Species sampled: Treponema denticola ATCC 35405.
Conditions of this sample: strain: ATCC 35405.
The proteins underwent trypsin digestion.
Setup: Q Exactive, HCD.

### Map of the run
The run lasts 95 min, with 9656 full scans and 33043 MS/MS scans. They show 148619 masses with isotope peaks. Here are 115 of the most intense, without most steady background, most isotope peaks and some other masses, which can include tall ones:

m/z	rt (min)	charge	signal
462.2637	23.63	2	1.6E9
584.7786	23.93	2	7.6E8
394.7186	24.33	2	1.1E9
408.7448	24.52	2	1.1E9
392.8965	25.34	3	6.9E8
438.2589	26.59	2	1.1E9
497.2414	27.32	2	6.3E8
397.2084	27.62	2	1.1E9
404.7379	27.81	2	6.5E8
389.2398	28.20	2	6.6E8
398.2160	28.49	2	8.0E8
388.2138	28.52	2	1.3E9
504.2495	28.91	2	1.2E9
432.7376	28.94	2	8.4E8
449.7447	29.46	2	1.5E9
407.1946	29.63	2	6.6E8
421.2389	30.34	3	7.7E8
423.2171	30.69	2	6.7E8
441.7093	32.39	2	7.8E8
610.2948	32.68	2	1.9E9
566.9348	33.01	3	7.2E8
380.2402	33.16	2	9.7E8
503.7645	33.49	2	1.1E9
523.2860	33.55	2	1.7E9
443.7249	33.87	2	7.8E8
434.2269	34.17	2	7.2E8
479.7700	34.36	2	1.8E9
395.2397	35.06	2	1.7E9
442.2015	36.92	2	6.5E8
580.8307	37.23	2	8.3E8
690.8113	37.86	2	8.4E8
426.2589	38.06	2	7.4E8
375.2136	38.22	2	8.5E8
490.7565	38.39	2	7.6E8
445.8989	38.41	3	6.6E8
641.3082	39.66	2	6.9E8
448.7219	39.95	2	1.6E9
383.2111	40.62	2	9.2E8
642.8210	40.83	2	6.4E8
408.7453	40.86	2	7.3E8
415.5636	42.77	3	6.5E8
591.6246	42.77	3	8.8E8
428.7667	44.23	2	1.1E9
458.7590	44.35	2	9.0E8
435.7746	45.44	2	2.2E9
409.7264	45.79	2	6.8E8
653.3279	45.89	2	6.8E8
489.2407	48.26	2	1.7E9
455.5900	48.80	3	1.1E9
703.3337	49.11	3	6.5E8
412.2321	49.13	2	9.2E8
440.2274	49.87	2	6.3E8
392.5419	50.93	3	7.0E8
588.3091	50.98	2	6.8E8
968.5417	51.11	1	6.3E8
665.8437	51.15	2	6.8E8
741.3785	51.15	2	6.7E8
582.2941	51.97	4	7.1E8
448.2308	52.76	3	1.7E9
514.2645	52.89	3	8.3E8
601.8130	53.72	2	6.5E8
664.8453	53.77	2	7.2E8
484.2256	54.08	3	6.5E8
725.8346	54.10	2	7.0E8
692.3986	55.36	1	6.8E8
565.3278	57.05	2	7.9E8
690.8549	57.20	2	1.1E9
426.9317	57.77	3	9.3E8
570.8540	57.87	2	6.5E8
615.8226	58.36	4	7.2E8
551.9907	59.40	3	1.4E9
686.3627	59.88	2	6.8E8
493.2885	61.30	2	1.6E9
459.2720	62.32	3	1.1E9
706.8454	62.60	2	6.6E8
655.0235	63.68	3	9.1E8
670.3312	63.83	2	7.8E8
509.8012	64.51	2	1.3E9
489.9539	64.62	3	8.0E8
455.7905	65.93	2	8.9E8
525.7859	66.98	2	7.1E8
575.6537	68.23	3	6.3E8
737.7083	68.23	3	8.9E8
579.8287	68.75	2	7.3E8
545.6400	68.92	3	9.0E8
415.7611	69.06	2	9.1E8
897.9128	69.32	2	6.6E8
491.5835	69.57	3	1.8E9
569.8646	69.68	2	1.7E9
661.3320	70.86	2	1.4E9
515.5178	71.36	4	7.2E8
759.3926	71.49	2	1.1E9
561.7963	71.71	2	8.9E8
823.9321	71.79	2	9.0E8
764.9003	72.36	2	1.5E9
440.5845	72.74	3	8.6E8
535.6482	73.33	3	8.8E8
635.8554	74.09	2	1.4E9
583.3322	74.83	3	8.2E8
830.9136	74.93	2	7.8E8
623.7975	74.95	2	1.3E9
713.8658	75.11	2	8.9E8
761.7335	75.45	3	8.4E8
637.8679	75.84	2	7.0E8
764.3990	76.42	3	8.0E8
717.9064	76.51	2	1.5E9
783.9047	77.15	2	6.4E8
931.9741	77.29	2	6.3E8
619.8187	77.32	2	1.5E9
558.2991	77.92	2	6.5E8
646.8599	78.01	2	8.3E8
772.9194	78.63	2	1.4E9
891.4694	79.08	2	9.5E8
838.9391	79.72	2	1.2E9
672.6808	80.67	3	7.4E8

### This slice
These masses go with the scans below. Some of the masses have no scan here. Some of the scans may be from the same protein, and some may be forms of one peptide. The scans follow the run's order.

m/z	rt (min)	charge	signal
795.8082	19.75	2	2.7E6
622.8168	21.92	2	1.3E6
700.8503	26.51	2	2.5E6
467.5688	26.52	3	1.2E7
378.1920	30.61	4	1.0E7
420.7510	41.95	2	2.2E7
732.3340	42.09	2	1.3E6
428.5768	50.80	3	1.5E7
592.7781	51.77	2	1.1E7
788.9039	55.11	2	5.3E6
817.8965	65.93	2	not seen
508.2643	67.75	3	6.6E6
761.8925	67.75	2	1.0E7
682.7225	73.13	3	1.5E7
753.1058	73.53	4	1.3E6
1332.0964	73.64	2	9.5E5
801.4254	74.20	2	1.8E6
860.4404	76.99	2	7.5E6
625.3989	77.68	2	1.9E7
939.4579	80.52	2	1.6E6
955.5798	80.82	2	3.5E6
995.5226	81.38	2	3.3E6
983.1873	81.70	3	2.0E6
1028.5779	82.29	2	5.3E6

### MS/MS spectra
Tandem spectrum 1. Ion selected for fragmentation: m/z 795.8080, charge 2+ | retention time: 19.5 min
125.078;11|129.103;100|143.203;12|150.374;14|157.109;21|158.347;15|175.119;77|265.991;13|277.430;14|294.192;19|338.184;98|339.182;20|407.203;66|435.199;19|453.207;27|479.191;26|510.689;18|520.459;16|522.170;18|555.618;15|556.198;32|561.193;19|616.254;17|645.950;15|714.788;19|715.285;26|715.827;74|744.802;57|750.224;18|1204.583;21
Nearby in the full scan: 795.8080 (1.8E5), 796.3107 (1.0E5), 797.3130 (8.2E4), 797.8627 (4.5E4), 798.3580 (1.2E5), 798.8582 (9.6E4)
Proposed sequence: no reliable match

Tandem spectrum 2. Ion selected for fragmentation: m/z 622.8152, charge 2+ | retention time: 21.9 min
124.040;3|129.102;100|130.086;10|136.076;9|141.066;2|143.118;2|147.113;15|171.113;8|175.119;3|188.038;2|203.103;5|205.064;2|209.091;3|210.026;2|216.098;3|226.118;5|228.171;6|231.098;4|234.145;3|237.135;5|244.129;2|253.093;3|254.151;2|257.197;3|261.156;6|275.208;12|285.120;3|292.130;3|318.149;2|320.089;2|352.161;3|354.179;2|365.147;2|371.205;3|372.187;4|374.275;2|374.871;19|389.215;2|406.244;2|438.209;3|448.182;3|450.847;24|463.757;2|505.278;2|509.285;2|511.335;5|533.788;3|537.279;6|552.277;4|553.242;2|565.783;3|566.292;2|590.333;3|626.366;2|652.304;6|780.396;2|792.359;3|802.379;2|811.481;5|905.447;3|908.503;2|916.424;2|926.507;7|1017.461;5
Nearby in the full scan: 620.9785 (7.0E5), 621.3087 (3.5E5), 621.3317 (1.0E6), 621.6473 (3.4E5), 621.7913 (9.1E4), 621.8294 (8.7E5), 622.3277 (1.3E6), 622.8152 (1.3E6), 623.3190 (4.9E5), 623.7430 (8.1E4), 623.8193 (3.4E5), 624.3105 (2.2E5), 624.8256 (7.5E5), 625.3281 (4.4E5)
Proposed sequence: VKTNSYYQNK (prob. 0.99)
Protein: peptidoglycan glycosyltransferase (TDE_1741, Q73LX1)
Peak annotations:
147.113 y1
261.156 y2
389.215 y3
552.277 y4
802.379 y6
916.424 y7
1017.461 y8
228.171 b2
129.102 y1-H2O
130.086 y1-NH3
244.129 y2-NH3
371.205 y3-H2O
372.187 y3-NH3
136.076 Imm-Y

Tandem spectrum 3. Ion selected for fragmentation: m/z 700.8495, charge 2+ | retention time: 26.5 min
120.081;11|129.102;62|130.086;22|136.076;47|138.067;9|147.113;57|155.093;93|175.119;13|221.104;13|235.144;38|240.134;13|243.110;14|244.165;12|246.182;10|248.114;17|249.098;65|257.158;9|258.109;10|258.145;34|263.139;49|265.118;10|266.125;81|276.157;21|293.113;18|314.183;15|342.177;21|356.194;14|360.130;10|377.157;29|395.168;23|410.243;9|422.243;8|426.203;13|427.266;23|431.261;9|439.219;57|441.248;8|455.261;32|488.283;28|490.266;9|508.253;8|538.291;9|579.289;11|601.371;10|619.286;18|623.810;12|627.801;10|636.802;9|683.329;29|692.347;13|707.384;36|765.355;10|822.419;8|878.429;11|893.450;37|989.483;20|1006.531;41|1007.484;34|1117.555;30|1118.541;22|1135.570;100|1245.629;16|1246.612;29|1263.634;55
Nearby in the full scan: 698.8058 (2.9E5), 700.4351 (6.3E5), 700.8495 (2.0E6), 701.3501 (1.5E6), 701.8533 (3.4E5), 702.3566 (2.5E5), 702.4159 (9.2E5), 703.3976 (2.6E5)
Proposed sequence: HQEIADREFQK (prob. 0.99)
Protein: peptidoglycan glycosyltransferase (TDE_1741, Q73LX1)
Peak annotations:
147.113 y1
422.243 y3
707.384 y5
822.419 y6
893.450 y7
1006.531 y8
1135.570 y9
1263.634 y10
266.125 b2
395.168 b3
508.253 b4
579.289 b5
627.801 b10^2
129.102 y1-H2O
130.086 y1-NH3
258.145 y2-NH3
1117.555 y9-H2O
1118.541 y9-NH3
1245.629 y10-H2O
1246.612 y10-NH3
623.810 y10-NH3^2
248.114 b2-H2O
249.098 b2-NH3
377.157 b3-H2O
619.286 b10-NH3^2
258.109 int(QE)
120.081 Imm-F

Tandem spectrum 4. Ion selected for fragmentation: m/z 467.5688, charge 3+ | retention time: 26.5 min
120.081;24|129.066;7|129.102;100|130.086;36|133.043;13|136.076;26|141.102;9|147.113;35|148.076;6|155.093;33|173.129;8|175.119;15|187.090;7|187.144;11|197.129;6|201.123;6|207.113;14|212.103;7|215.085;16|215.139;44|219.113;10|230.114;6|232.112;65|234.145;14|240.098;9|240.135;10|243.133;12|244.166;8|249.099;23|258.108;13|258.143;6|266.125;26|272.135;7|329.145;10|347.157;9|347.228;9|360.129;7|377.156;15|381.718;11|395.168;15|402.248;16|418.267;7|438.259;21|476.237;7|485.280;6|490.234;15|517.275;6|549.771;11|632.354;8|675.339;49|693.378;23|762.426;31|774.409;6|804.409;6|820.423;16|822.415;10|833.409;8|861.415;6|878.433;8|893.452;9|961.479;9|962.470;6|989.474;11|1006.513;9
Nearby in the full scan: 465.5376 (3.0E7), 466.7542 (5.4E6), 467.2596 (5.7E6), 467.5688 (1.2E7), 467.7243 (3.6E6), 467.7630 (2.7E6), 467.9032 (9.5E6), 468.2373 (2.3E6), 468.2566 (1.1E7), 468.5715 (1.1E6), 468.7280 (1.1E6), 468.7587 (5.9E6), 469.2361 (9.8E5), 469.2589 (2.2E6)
The same neutral mass as scan 3, at another charge and at about the same time. The peaks in common include that scan's b2, b3, y1, y6 and y7.
Proposed sequence: HQEIADREFQK (prob. 0.99)
Protein: peptidoglycan glycosyltransferase (TDE_1741, Q73LX1)
Peak annotations:
147.113 y1
822.415 y6
893.452 y7
266.125 b2
395.168 b3
490.234 b8^2
129.102 y1-H2O
130.086 y1-NH3
258.143 y2-NH3
249.099 b2-NH3
377.156 b3-H2O
120.081 Imm-F

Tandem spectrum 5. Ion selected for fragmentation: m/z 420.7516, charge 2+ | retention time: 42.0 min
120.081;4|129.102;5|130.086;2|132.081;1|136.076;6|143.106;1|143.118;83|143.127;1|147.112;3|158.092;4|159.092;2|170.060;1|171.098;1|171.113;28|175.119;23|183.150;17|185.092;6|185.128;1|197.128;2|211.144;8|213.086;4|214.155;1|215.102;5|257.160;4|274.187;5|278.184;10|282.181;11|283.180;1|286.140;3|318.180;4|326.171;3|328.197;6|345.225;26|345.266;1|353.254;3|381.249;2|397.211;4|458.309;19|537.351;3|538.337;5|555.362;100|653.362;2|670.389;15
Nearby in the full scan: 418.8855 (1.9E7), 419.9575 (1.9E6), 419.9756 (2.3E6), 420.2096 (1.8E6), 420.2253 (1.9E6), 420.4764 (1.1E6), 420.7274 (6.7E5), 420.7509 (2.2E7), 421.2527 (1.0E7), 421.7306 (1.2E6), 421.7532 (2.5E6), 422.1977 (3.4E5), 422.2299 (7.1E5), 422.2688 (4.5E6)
Proposed sequence: AVDPIAVR (prob. 0.99)
Protein: peptidoglycan glycosyltransferase (TDE_1741, Q73LX1)
Peak annotations:
175.119 y1
274.187 y2
345.225 y3
458.309 y4
555.362 y5
278.184 y5^2
670.389 y6
171.113 b2
286.140 b3
158.092 y1-NH3
257.160 y2-NH3
328.197 y3-NH3
538.337 y5-NH3
653.362 y6-NH3
143.118 a2
183.150 int(PI-CO)
185.092 int(DP-CO)
185.128 int(IA)
211.144 int(PI)
213.086 int(DP)
215.102 int(VD)
282.181 int(PIA)
326.171 int(DPI)
381.249 int(PIAV)
397.211 int(DPIA)

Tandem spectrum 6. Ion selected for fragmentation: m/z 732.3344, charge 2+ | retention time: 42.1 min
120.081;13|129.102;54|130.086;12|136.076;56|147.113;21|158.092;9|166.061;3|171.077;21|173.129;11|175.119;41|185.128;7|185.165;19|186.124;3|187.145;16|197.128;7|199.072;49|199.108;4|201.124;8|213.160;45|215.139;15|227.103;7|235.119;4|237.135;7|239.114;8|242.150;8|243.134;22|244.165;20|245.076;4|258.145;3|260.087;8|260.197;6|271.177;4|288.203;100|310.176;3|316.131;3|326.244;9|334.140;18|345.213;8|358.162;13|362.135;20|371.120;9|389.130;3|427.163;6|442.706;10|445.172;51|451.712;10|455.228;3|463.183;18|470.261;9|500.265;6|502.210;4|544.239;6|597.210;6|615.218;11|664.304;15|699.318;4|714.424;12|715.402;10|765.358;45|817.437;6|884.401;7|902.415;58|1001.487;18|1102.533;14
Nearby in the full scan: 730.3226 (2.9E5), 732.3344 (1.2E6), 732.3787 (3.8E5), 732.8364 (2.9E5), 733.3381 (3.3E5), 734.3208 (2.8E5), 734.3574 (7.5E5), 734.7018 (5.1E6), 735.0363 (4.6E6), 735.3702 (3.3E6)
Proposed sequence: [Delta:H(2)C(2)]-DGYTVHTTC[Carbamidomethyl]DLR (prob. 0.85)
Protein: peptidoglycan glycosyltransferase (TDE_1741, Q73LX1)
Peak annotations:
175.119 y1
288.203 y2
664.304 y5
765.358 y6
902.415 y7
451.712 y7^2
1001.487 y8
1102.533 y9
199.072 b2
362.135 b3
463.183 b4
158.092 y1-NH3
271.177 y2-NH3
884.401 y7-H2O
442.706 y7-H2O^2
445.172 b4-H2O
544.239 b5-H2O
171.077 a2
334.140 a3
173.129 int(TV-CO)
201.124 int(TV)
237.135 int(VH)
239.114 int(HT)
136.076 Imm-Y

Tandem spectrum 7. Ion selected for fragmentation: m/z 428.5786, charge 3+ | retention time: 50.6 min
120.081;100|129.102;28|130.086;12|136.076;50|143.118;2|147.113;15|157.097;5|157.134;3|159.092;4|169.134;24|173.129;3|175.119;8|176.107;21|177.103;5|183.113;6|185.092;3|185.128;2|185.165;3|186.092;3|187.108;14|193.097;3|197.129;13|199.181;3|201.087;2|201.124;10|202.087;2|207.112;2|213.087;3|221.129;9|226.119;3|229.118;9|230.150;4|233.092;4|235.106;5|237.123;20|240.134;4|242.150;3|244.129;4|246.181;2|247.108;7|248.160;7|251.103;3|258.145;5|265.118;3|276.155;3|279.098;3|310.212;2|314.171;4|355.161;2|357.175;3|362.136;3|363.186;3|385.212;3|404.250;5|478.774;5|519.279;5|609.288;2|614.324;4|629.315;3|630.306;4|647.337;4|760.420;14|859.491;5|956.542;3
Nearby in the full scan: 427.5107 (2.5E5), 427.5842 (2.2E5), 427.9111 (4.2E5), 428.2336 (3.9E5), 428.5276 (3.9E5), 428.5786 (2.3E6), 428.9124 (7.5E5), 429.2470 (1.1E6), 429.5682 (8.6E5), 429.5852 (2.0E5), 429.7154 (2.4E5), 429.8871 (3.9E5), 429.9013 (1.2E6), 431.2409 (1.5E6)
Proposed sequence: IDVPVLQDKEK (prob. 0.99)
Protein: 3-dehydroquinate synthase (TDE_0104, Q73RI4)
Peak annotations:
147.113 y1
276.155 y2
404.250 y3
519.279 y4
647.337 y5
760.420 y6
859.491 y7
956.542 y8
478.774 y8^2
229.118 b2
129.102 y1-H2O
130.086 y1-NH3
258.145 y2-H2O
630.306 y5-NH3
201.124 a2

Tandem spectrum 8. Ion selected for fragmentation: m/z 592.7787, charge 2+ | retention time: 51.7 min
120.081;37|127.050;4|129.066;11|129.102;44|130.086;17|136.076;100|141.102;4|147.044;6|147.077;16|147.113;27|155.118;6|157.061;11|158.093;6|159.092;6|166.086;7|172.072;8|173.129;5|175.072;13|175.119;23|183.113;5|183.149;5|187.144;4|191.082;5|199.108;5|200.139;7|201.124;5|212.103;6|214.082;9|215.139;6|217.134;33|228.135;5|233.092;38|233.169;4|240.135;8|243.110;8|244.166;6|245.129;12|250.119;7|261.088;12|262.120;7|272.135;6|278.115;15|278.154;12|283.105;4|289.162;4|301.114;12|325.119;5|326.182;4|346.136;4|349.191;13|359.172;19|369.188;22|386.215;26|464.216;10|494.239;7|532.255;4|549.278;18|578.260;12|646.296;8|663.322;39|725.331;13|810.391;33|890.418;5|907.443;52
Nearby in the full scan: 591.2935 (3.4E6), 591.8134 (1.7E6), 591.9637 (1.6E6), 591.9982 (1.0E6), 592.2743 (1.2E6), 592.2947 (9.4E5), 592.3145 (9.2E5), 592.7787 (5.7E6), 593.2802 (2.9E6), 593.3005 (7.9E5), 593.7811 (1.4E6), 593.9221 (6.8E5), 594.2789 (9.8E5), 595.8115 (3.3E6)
Proposed sequence: YNPFNYPNR (prob. 0.99)
Protein: peptidoglycan glycosyltransferase (TDE_1741, Q73LX1)
Peak annotations:
175.119 y1
289.162 y2
386.215 y3
549.278 y4
663.322 y5
810.391 y6
907.443 y7
278.115 b2
158.093 y1-NH3
272.135 y2-NH3
369.188 y3-NH3
532.255 y4-NH3
646.296 y5-NH3
890.418 y7-NH3
261.088 b2-NH3
250.119 a2
212.103 int(NP)
217.134 int(PF-CO)
245.129 int(PF)
262.120 int(FN)
359.172 int(NPF)
120.081 Imm-F
136.076 Imm-Y

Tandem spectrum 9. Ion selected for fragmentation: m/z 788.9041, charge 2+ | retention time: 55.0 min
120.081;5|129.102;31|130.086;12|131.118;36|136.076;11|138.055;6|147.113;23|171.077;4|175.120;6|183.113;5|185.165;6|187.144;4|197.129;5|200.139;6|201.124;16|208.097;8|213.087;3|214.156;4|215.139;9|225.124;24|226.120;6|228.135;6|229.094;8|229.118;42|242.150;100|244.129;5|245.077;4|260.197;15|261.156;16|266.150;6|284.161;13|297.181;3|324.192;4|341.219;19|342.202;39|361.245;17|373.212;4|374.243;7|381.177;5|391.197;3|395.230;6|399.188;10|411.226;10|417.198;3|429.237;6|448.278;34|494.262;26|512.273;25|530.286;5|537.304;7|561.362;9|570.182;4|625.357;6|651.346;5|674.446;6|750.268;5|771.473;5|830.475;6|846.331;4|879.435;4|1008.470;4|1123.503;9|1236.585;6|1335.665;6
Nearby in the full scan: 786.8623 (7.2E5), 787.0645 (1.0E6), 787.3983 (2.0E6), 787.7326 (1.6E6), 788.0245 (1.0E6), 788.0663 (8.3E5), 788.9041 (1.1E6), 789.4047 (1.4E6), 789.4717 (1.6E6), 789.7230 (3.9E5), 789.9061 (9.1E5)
Proposed sequence: LQVIDENNNYLNK (prob. 0.99)
Protein: Glycosyl transferase, group 2 family protein (TDE_1422, Q73MT5)
Peak annotations:
147.113 y1
261.156 y2
374.243 y3
537.304 y4
651.346 y5
879.435 y7
1008.470 y8
1123.503 y9
1236.585 y10
1335.665 y11
242.150 b2
341.219 b3
129.102 y1-H2O
130.086 y1-NH3
244.129 y2-NH3
225.124 b2-NH3
324.192 b3-NH3
214.156 a2
391.197 int(NYL)
136.076 Imm-Y

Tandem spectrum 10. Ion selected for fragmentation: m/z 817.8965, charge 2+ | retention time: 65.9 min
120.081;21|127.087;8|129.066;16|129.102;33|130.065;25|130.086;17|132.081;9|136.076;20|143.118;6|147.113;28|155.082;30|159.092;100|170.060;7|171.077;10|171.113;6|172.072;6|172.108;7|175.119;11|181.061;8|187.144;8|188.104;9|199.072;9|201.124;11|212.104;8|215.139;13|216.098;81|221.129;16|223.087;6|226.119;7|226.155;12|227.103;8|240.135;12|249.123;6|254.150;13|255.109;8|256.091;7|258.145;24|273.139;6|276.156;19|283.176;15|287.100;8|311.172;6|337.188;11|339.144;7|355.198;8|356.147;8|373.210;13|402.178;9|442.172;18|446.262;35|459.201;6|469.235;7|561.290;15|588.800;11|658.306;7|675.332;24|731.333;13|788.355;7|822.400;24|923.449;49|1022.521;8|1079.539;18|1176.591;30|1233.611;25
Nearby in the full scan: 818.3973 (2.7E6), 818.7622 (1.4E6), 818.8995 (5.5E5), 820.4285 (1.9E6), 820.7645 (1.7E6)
Proposed sequence: TNWGPGVTFNDGIEK (prob. 0.99)
Protein: Glycosyl transferase, group 2 family protein (TDE_1422, Q73MT5)
Peak annotations:
147.113 y1
276.156 y2
446.262 y4
561.290 y5
675.332 y6
822.400 y7
923.449 y8
1022.521 y9
1079.539 y10
1176.591 y11
588.800 y11^2
1233.611 y12
216.098 b2
402.178 b3
459.201 b4
129.102 y1-H2O
130.086 y1-NH3
258.145 y2-H2O
658.306 y6-NH3
199.072 b2-NH3
442.172 b4-NH3
188.104 a2
127.087 int(GP-CO)
143.118 int(GI-CO)
155.082 int(GP)
171.113 int(GI)
201.124 int(VT)
212.104 int(GPG)
221.129 int(TF-CO)
249.123 int(TF)
254.150 int(PGV)
287.100 int(NDG)
311.172 int(GPGV)
355.198 int(PGVT)
120.081 Imm-F
159.092 Imm-W

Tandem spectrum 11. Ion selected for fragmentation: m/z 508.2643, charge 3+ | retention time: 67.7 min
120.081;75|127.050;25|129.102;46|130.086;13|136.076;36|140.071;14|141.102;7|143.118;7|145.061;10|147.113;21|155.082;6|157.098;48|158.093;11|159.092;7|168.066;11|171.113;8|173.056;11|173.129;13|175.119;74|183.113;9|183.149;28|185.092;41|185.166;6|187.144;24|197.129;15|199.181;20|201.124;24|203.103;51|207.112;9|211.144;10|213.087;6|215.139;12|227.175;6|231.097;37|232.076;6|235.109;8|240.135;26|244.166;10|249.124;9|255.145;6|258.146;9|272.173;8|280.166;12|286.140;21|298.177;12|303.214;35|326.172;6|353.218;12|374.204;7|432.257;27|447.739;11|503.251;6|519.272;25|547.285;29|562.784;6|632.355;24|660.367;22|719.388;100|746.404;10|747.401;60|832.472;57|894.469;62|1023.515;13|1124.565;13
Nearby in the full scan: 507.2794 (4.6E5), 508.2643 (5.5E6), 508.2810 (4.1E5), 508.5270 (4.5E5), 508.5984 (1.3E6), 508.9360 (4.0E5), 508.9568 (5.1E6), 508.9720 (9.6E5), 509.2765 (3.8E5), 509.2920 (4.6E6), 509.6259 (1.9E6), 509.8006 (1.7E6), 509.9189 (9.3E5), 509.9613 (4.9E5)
Proposed sequence: GDLITEFSLDEKR (prob. 0.99)
Protein: peptidoglycan glycosyltransferase (TDE_1741, Q73LX1)
Peak annotations:
175.119 y1
303.214 y2
432.257 y3
547.285 y4
660.367 y5
747.401 y6
374.204 y6^2
894.469 y7
447.739 y7^2
1023.515 y8
1124.565 y9
562.784 y9^2
173.056 b2
286.140 b3
158.093 y1-NH3
503.251 y8-H2O^2
145.061 a2
258.146 a3
120.081 Imm-F

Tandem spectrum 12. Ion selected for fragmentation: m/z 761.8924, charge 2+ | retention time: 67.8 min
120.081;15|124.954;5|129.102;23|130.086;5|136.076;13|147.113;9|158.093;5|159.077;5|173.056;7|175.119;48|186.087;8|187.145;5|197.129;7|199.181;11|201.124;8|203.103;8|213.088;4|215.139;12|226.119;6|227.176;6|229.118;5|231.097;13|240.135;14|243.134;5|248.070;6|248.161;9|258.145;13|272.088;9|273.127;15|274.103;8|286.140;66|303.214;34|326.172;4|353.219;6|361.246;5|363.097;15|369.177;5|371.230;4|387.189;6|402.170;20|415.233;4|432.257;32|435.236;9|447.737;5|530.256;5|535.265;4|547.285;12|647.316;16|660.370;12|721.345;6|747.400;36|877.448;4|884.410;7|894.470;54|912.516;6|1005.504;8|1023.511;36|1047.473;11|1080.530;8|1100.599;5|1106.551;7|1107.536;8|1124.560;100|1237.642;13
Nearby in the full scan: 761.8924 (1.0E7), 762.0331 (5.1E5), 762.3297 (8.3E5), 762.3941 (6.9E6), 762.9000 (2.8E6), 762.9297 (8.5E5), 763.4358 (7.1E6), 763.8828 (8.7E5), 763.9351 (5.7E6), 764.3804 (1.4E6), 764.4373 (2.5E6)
Same neutral mass as scan 11, at another charge and at about the same time. Recurring here: that scan's y3, y4, y5, y6, y7, y7^2, y8 and y9.
Proposed sequence: GDLITEFSLDEKR (prob. 0.99)
Protein: peptidoglycan glycosyltransferase (TDE_1741, Q73LX1)
Peak annotations:
175.119 y1
303.214 y2
432.257 y3
547.285 y4
660.370 y5
747.400 y6
894.470 y7
447.737 y7^2
1023.511 y8
1124.560 y9
1237.642 y10
173.056 b2
286.140 b3
158.093 y1-NH3
415.233 y3-NH3
530.256 y4-NH3
877.448 y7-NH3
1005.504 y8-H2O
1106.551 y9-H2O
1107.536 y9-NH3
258.145 a3
187.145 int(IT-CO)
197.129 int(IT-H2O)
199.181 int(LI-CO)
201.124 int(SL)
203.103 int(TE-CO)
213.088 int(TE-H2O)
215.139 int(IT)
227.176 int(LI)
229.118 int(DL)
231.097 int(TE)
120.081 Imm-F

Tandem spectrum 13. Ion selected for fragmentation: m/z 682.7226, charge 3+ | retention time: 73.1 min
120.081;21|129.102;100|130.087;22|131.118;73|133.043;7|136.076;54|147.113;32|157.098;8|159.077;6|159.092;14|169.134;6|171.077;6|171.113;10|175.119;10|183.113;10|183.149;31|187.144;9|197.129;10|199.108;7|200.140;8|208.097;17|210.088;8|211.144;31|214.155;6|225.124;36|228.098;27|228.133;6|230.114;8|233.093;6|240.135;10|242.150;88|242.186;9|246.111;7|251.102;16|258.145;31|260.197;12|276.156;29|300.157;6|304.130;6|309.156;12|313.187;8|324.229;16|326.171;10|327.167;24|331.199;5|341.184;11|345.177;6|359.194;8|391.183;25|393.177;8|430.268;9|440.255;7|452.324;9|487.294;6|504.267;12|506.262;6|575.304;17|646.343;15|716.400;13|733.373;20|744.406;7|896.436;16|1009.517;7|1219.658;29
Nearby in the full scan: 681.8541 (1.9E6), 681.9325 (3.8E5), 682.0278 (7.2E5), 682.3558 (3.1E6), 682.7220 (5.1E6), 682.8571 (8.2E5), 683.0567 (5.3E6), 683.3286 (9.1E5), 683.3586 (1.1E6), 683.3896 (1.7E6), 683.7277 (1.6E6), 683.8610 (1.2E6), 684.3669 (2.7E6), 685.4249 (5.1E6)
Proposed sequence: LQVGSTIKPLIYSAAIDEK (prob. 0.99)
Protein: peptidoglycan glycosyltransferase (TDE_1741, Q73LX1)
Peak annotations:
147.113 y1
276.156 y2
391.183 y3
504.267 y4
575.304 y5
646.343 y6
733.373 y7
896.436 y8
1009.517 y9
1219.658 y11
242.150 b2
129.102 y1-H2O
130.087 y1-NH3
258.145 y2-H2O
225.124 b2-NH3
214.155 a2
228.098 int(GST-H2O)
230.114 int(SAA)
246.111 int(GST)
300.157 int(AID)
324.229 int(PLI)
345.177 int(VGST)
359.194 int(GSTI)
393.177 int(YSAA)
430.268 int(STIK)
452.324 int(IKPL)
487.294 int(PLIY)
136.076 Imm-Y

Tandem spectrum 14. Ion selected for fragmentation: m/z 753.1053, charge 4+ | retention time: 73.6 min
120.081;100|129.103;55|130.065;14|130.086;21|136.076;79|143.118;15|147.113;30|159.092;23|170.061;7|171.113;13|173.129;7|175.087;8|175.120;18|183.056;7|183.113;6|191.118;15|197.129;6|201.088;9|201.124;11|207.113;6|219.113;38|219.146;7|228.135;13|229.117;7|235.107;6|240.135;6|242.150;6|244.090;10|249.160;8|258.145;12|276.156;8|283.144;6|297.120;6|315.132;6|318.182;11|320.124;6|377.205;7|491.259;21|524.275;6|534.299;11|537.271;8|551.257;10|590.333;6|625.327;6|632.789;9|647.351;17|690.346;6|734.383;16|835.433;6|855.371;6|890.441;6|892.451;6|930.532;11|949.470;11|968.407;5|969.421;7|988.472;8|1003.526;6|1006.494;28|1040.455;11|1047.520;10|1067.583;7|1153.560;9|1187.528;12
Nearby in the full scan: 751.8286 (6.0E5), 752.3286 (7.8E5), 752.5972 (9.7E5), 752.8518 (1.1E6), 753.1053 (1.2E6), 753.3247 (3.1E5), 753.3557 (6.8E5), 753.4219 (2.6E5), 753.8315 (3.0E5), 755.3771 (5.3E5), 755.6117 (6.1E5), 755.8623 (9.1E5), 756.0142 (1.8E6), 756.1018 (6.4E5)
Proposed sequence: HSKDEIM[Oxidation]MLYLNEAYFGGGTSGVSAASR at M+2 (prob. 0.45) / HSKDEIMM[Oxidation]LYLNEAYFGGGTSGVSAASR at M+2 (prob. 0.40)
Same sequence; the site is what is uncertain.
Protein: peptidoglycan glycosyltransferase (TDE_1741, Q73LX1)
Peak annotations for the leading candidate:
175.120 y1
491.259 y5
590.333 y6
647.351 y7
734.383 y8
835.433 y9
892.451 y10
949.470 y11
1006.494 y12
1153.560 y13
551.257 b9^2
632.789 b10^2
988.472 y12-H2O
240.135 int(VSA-H2O)
258.145 int(VSA)
297.120 int(NEA-H2O)
315.132 int(NEA)
120.081 Imm-F
136.076 Imm-Y

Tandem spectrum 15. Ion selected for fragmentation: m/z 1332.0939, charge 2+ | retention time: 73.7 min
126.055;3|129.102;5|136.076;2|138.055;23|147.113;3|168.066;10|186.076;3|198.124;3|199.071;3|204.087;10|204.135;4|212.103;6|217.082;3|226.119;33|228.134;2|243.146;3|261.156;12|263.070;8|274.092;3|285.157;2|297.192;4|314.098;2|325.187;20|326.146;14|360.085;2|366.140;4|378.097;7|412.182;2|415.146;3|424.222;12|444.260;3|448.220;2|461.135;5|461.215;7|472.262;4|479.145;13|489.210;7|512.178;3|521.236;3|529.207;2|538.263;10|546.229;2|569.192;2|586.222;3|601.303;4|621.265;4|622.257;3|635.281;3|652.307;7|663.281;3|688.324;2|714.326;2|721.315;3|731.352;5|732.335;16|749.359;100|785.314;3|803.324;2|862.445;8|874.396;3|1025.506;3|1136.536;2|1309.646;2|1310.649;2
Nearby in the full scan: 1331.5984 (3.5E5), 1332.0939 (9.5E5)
Proposed sequence: M[Oxidation]DDTPQVFESADGVQYIPNNYGGK at M+2 (prob. 0.95)
Protein: peptidoglycan glycosyltransferase (TDE_1741, Q73LX1)
Peak annotations:
147.113 y1
204.135 y2
261.156 y3
424.222 y4
538.263 y5
652.307 y6
749.359 y7
862.445 y8
1025.506 y9
1309.646 y12
263.070 b2
378.097 b3
479.145 b4
803.324 b7
129.102 y1-H2O
243.146 y3-H2O
521.236 y5-NH3
635.281 y6-NH3
732.335 y7-NH3
1136.536 y10-NH3
199.071 b2-CH4SO
314.098 b3-CH4SO
360.085 b3-H2O
415.146 b4-CH4SO
461.135 b4-H2O
785.314 b7-H2O
198.124 int(PQ-CO)
212.103 int(PN)
217.082 int(DT)
226.119 int(PQ)
228.134 int(QV)
285.157 int(GVQ)
325.187 int(PQV)
326.146 int(PNN)
448.220 int(GVQY)
489.210 int(PNNY)
546.229 int(PNNYG)
601.303 int(PQVFE)
136.076 Imm-Y
1310.649 y12 iso1

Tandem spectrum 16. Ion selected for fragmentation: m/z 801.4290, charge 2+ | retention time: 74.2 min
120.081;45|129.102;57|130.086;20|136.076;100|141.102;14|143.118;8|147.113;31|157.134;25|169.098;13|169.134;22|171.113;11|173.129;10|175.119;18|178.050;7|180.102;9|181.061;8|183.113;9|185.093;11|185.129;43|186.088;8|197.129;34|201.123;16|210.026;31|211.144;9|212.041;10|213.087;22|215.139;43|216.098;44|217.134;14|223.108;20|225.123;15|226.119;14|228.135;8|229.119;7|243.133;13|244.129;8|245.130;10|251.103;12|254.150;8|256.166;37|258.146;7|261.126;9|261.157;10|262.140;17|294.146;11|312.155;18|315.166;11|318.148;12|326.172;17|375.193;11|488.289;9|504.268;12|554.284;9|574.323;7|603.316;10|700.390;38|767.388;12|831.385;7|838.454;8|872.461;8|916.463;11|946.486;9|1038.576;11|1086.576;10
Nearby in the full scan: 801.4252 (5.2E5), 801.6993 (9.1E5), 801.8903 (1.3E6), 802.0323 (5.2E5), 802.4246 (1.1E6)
Proposed sequence: IAALM[Oxidation]GITDPVEIDK (prob. 0.98)
Protein: peptidoglycan glycosyltransferase (TDE_1741, Q73LX1)
Peak annotations:
147.113 y1
262.140 y2
504.268 y4
700.390 y6
916.463 y8
1086.576 y10
185.129 b2
256.166 b3
129.102 y1-H2O
130.086 y1-NH3
244.129 y2-H2O
157.134 a2
312.155 int(DPV)
318.148 int(LM[Oxidation]G)
326.172 int(PVE)
554.284 int(PVEID)

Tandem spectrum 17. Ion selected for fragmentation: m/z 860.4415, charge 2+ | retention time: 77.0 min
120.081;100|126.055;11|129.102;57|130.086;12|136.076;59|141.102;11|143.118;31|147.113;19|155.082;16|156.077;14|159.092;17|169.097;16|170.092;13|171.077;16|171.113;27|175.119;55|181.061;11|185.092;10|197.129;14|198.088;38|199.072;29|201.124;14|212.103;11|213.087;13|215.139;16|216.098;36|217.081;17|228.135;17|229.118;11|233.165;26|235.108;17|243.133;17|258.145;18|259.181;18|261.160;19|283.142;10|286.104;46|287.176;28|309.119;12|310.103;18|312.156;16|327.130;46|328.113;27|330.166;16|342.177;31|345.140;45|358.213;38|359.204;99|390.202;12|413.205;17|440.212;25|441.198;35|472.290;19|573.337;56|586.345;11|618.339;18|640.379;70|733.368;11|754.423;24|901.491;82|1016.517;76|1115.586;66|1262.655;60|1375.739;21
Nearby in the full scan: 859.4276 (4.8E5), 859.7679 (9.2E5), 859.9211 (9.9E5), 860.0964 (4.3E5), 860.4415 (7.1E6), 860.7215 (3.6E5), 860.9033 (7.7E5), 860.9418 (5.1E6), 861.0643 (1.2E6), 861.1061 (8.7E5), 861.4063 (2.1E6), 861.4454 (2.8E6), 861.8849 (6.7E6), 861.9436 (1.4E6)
Proposed sequence: QSELFVDFNPALPSR (prob. 0.99)
Protein: peptidoglycan glycosyltransferase (TDE_1741, Q73LX1)
Peak annotations:
175.119 y1
359.204 y3
472.290 y4
640.379 y6
754.423 y7
901.491 y8
1016.517 y9
1115.586 y10
1262.655 y11
1375.739 y12
216.098 b2
345.140 b3
342.177 y3-NH3
198.088 b2-H2O
199.072 b2-NH3
327.130 b3-H2O
328.113 b3-NH3
440.212 b4-H2O
441.198 b4-NH3
141.102 int(PA-CO)
169.097 int(PA)
185.092 int(PS)
212.103 int(NP)
215.139 int(EL-CO)
217.081 int(SE)
233.165 int(LF-CO)
243.133 int(EL)
261.160 int(LF)
283.142 int(NPA)
312.156 int(SEL-H2O)
330.166 int(SEL)
390.202 int(ELF)
120.081 Imm-F

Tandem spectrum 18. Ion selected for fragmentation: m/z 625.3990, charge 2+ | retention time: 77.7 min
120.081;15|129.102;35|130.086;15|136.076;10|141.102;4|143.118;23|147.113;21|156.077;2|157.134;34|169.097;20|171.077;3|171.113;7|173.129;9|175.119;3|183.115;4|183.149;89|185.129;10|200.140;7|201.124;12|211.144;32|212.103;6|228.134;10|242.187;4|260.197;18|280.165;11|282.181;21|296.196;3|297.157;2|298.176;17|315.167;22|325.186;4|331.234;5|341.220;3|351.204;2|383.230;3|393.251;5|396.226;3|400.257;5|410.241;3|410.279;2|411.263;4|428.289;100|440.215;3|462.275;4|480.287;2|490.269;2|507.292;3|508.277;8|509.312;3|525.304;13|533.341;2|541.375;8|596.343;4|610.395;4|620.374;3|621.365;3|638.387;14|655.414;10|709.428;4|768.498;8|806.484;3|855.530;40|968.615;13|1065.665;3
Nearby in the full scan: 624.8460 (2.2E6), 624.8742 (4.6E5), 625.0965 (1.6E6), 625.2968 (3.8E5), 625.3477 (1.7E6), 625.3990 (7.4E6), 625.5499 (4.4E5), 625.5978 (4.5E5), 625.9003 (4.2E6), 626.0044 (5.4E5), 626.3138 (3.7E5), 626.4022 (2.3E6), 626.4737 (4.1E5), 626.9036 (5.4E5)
Proposed sequence: ALPLSLNIPAIK (prob. 0.99)
Protein: peptidoglycan glycosyltransferase (TDE_1741, Q73LX1)
Peak annotations:
147.113 y1
260.197 y2
331.234 y3
428.289 y4
541.375 y5
655.414 y6
768.498 y7
855.530 y8
968.615 y9
1065.665 y10
533.341 y10^2
185.129 b2
282.181 b3
709.428 b7
129.102 y1-H2O
130.086 y1-NH3
242.187 y2-H2O
410.279 y4-H2O
411.263 y4-NH3
638.387 y6-NH3
157.134 a2
141.102 int(PA-CO)
169.097 int(PA)
173.129 int(LS-CO)
183.149 int(LP-CO)
200.140 int(LN-CO)
201.124 int(LS)
211.144 int(LP)
228.134 int(LN)
280.165 int(PLS-H2O)
297.157 int(SLN-H2O)
298.176 int(PLS)
315.167 int(SLN)
325.186 int(NIP)
341.220 int(LNI)
396.226 int(NIPA)
525.304 int(PLSLN)

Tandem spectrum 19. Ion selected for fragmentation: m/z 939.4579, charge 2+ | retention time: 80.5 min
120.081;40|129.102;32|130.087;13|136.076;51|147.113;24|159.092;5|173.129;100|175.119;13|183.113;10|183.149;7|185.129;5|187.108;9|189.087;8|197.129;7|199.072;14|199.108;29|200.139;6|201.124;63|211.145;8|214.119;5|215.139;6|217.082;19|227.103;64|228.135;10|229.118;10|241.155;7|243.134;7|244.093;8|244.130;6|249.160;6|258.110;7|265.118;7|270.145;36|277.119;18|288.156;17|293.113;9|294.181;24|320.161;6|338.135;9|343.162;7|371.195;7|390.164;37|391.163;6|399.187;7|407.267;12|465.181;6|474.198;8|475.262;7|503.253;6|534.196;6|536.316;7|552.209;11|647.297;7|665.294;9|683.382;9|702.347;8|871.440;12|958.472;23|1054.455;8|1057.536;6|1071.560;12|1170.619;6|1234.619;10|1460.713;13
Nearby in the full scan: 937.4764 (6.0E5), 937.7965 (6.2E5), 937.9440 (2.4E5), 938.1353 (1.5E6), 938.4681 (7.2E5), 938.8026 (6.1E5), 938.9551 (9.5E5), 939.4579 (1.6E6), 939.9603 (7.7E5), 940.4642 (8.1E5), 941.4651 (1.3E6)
Proposed sequence: SLSEPEYLSGMFEIFK at M+1 (prob. 0.99)
Protein: 3-dehydroquinate synthase (TDE_0104, Q73RI4)
Peak annotations:
147.113 y1
294.181 y2
407.267 y3
536.316 y4
683.382 y5
871.440 y7
958.472 y8
1071.560 y9
1234.619 y10
1460.713 y12
201.124 b2
288.156 b3
129.102 y1-H2O
130.087 y1-NH3
183.113 b2-H2O
270.145 b3-H2O
399.187 b4-H2O
173.129 a2
189.087 int(SE-CO)
199.072 int(SE-H2O)
199.108 int(EP-CO)
215.139 int(EI-CO)
217.082 int(SE)
227.103 int(EP)
243.134 int(EI)
265.118 int(EY-CO)
277.119 int(FE)
293.113 int(EY)
390.164 int(PEY)
465.181 int(GMFE)
503.253 int(PEYL)
120.081 Imm-F
136.076 Imm-Y

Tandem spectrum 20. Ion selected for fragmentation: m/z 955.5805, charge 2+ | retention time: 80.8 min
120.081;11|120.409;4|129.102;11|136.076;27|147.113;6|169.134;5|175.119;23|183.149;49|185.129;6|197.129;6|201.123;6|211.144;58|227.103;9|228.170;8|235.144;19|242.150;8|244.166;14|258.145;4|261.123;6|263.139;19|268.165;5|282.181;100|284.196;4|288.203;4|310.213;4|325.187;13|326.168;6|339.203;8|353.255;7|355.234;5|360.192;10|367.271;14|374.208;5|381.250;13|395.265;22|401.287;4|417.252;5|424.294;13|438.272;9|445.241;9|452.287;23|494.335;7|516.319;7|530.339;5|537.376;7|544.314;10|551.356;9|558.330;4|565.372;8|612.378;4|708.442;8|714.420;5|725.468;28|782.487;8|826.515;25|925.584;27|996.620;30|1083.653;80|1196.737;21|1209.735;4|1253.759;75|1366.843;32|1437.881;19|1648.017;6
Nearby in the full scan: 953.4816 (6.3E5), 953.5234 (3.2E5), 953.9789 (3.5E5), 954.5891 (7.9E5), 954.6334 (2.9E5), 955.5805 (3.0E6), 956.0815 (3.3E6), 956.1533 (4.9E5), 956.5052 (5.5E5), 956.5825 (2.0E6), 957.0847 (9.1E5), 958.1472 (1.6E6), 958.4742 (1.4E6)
Proposed sequence: VYPLALGISAVTPVQLLR (prob. 0.99)
Protein: peptidoglycan glycosyltransferase (TDE_1741, Q73LX1)
Peak annotations:
175.119 y1
288.203 y2
401.287 y3
725.468 y6
826.515 y7
925.584 y8
996.620 y9
1083.653 y10
1196.737 y11
1253.759 y12
1366.843 y13
1437.881 y14
1648.017 y16
263.139 b2
360.192 b3
544.314 b5
714.420 b7
708.442 y6-NH3
235.144 a2
516.319 a5
169.134 int(PV-CO)
183.149 int(PL-CO)
185.129 int(LA)
197.129 int(PV)
201.123 int(IS)
211.144 int(PL)
242.150 int(QL)
258.145 int(GIS)
261.123 int(YP)
282.181 int(PLA)
284.196 int(LGI)
325.187 int(PVQ)
355.234 int(QLL)
374.208 int(YPL)
395.265 int(PLAL)
438.272 int(PVQL)
452.287 int(PLALG)
551.356 int(PVQLL)
565.372 int(PLALGI)
136.076 Imm-Y

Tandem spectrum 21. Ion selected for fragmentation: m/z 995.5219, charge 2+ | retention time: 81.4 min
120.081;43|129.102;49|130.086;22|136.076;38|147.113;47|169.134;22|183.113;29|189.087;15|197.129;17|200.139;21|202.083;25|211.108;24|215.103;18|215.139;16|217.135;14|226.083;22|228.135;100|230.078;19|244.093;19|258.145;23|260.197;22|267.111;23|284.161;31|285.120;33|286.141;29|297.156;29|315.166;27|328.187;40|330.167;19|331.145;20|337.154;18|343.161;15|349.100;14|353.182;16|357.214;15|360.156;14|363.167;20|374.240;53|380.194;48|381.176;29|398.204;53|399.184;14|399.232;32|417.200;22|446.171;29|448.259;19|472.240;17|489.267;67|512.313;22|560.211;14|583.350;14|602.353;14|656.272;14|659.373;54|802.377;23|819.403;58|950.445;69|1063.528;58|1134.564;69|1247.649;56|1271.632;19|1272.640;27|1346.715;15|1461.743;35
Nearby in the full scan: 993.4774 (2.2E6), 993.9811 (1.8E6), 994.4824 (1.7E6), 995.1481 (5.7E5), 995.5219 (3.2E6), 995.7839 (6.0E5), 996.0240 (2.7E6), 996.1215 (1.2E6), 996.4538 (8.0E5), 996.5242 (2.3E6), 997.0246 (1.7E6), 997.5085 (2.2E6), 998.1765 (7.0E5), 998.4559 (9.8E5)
Proposed sequence: LNSTIDVLALMC[Carbamidomethyl]GIDNLK (prob. 0.99)
Protein: peptidoglycan glycosyltransferase (TDE_1741, Q73LX1)
Peak annotations:
147.113 y1
260.197 y2
374.240 y3
489.267 y4
602.353 y5
659.373 y6
819.403 y7
950.445 y8
1063.528 y9
1134.564 y10
1247.649 y11
1346.715 y12
1461.743 y13
228.135 b2
315.166 b3
129.102 y1-H2O
130.086 y1-NH3
357.214 y3-NH3
472.240 y4-NH3
802.377 y7-NH3
211.108 b2-NH3
297.156 b3-H2O
398.204 b4-H2O
399.184 b4-NH3
200.139 a2
189.087 int(ST)
197.129 int(TI-H2O)
202.083 int(NS)
215.103 int(DV)
215.139 int(TI)
230.078 int(DN)
286.141 int(GID)
328.187 int(IDV)
330.167 int(TID)
331.145 int(C[Carbamidomethyl]GI)
343.161 int(IDN)
349.100 int(MC[Carbamidomethyl]G)
417.200 int(STID)
446.171 int(C[Carbamidomethyl]GID)

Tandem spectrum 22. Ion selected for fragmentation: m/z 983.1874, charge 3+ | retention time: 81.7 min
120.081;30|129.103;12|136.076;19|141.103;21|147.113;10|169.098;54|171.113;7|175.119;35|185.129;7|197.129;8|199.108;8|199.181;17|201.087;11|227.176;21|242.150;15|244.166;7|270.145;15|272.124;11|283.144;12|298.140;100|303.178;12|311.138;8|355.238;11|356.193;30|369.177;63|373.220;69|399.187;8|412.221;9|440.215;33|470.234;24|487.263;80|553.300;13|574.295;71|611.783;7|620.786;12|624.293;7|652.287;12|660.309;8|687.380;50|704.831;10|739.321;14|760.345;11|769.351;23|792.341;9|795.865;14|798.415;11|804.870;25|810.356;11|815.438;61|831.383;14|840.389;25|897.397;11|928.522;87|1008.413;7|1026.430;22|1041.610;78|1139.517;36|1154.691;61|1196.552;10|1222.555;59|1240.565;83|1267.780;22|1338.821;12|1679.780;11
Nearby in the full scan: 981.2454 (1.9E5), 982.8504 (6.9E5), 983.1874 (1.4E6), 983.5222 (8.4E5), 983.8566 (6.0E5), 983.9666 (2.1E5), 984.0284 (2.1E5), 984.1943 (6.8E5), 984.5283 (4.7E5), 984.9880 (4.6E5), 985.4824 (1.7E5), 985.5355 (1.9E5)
Proposed sequence: FYFGHSASELTPAEAAILIIQLSNPTR at M+1 (prob. 0.99)
Protein: peptidoglycan glycosyltransferase (TDE_1741, Q73LX1)
Peak annotations:
175.119 y1
373.220 y3
487.263 y4
574.295 y5
687.380 y6
815.438 y7
928.522 y8
1041.610 y9
1154.691 y10
1267.780 y11
1338.821 y12
311.138 b2
652.287 b5
739.321 b6
810.356 b7
897.397 b8
1026.430 b9
1139.517 b10
1240.565 b11
620.786 b11^2
704.831 b13^2
769.351 b14^2
804.870 b15^2
1679.780 b16
840.389 b16^2
356.193 y3-NH3
470.234 y4-NH3
798.415 y7-NH3
792.341 b7-H2O
1008.413 b9-H2O
1222.555 b11-H2O
611.783 b11-H2O^2
660.309 b12-H2O^2
760.345 b14-H2O^2
795.865 b15-H2O^2
831.383 b16-H2O^2
283.144 a2
624.293 a5
141.103 int(PA-CO)
169.098 int(PA)
171.113 int(TP-CO)
185.129 int(AI)
199.108 int(TP)
199.181 int(IL-CO)
201.087 int(AE)
227.176 int(IL)
242.150 int(IQ)
270.145 int(TPA)
272.124 int(AEA)
298.140 int(PAE)
369.177 int(PAEA)
399.187 int(TPAE)
412.221 int(LSNP)
440.215 int(PAEAA)
553.300 int(PAEAAI)
120.081 Imm-F
136.076 Imm-Y

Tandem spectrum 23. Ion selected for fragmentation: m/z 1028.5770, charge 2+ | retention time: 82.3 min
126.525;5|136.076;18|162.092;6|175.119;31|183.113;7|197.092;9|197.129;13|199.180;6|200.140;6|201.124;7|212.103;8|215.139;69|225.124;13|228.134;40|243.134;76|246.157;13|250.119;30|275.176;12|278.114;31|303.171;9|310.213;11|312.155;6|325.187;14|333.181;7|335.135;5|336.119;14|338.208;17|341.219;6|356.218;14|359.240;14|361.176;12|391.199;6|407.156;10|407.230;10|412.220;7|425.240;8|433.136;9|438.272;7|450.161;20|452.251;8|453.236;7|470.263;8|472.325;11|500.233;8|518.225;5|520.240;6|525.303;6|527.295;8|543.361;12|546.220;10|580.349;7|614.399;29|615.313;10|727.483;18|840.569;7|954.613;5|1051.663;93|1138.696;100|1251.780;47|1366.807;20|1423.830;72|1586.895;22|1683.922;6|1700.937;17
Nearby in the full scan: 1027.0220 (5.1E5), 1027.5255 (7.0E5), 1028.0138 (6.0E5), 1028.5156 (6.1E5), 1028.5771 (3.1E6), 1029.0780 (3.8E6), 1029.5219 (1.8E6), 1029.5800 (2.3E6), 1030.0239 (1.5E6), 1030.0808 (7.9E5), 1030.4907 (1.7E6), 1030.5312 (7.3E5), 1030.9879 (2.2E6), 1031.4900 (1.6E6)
Proposed sequence: ELINYGDISPNLIAALLAR (prob. 0.99)
Protein: peptidoglycan glycosyltransferase (TDE_1741, Q73LX1)
Peak annotations:
175.119 y1
246.157 y2
359.240 y3
472.325 y4
543.361 y5
614.399 y6
727.483 y7
840.569 y8
954.613 y9
1051.663 y10
1138.696 y11
1251.780 y12
1366.807 y13
1423.830 y14
1586.895 y15
1700.937 y16
243.134 b2
356.218 b3
470.263 b4
1683.922 y16-NH3
225.124 b2-H2O
338.208 b3-H2O
452.251 b4-H2O
453.236 b4-NH3
615.313 b5-H2O
215.139 a2
183.113 int(IS-H2O)
200.140 int(IN-CO)
201.124 int(IS)
212.103 int(PN)
228.134 int(IN)
250.119 int(NY-CO)
278.114 int(NY)
325.187 int(PNL)
335.135 int(NYG)
336.119 int(YGD)
341.219 int(LIN)
391.199 int(INY)
412.220 int(ISPN)
438.272 int(PNLI)
450.161 int(NYGD)
580.349 int(PNLIAA)
136.076 Imm-Y

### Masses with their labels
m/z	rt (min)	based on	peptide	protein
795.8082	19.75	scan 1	no label	-
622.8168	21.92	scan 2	VKTNSYYQNK	peptidoglycan glycosyltransferase (Q73LX1)
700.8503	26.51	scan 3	HQEIADREFQK	peptidoglycan glycosyltransferase (Q73LX1)
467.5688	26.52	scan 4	HQEIADREFQK	peptidoglycan glycosyltransferase (Q73LX1)
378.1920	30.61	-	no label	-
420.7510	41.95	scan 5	AVDPIAVR	peptidoglycan glycosyltransferase (Q73LX1)
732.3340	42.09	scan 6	[Delta:H(2)C(2)]-DGYTVHTTC[Carbamidomethyl]DLR	peptidoglycan glycosyltransferase (Q73LX1)
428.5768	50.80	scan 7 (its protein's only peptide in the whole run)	IDVPVLQDKEK	3-dehydroquinate synthase (Q73RI4) (rests on one peptide)
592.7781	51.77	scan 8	YNPFNYPNR	peptidoglycan glycosyltransferase (Q73LX1)
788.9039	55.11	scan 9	LQVIDENNNYLNK	Glycosyl transferase, group 2 family protein (Q73MT5)
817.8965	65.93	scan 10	TNWGPGVTFNDGIEK	Glycosyl transferase, group 2 family protein (Q73MT5)
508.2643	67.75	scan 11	GDLITEFSLDEKR	peptidoglycan glycosyltransferase (Q73LX1)
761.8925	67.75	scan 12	GDLITEFSLDEKR	peptidoglycan glycosyltransferase (Q73LX1)
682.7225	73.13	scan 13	LQVGSTIKPLIYSAAIDEK	peptidoglycan glycosyltransferase (Q73LX1)
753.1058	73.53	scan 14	HSKDEIM[Oxidation]MLYLNEAYFGGGTSGVSAASR at M+2 (site uncertain)	peptidoglycan glycosyltransferase (Q73LX1)
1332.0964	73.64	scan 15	M[Oxidation]DDTPQVFESADGVQYIPNNYGGK at M+2	peptidoglycan glycosyltransferase (Q73LX1)
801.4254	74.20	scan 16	IAALM[Oxidation]GITDPVEIDK	peptidoglycan glycosyltransferase (Q73LX1)
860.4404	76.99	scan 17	QSELFVDFNPALPSR	peptidoglycan glycosyltransferase (Q73LX1)
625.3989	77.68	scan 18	ALPLSLNIPAIK	peptidoglycan glycosyltransferase (Q73LX1)
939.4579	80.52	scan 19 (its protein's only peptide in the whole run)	SLSEPEYLSGMFEIFK at M+1	3-dehydroquinate synthase (Q73RI4) (rests on one peptide)
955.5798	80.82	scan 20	VYPLALGISAVTPVQLLR	peptidoglycan glycosyltransferase (Q73LX1)
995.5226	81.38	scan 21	LNSTIDVLALMC[Carbamidomethyl]GIDNLK	peptidoglycan glycosyltransferase (Q73LX1)
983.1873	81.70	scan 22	FYFGHSASELTPAEAAILIIQLSNPTR at M+1	peptidoglycan glycosyltransferase (Q73LX1)
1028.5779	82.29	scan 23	ELINYGDISPNLIAALLAR	peptidoglycan glycosyltransferase (Q73LX1)

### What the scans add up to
- Scans 2, 3, 4, 5, 6, 8, 11, 12, 13, 14, 15, 16, 17, 18, 20, 21, 22 and 23: 16 peptides of peptidoglycan glycosyltransferase (TDE_1741, Q73LX1). These scans cover residues 38-52, 58-89, 158-221, 297-319, 367-394, 450-468, 476-499, 509-520, 534-548, 553-570 and 581-588 of its 846 residues.
- Scans 7 and 19: 2 peptides of 3-dehydroquinate synthase (TDE_0104, Q73RI4). These scans cover residues 161-176 and 292-302 of its 343 residues.
- Scans 9 and 10: 2 peptides of Glycosyl transferase, group 2 family protein (TDE_1422, Q73MT5). These scans cover residues 65-79 and 119-131 of its 341 residues.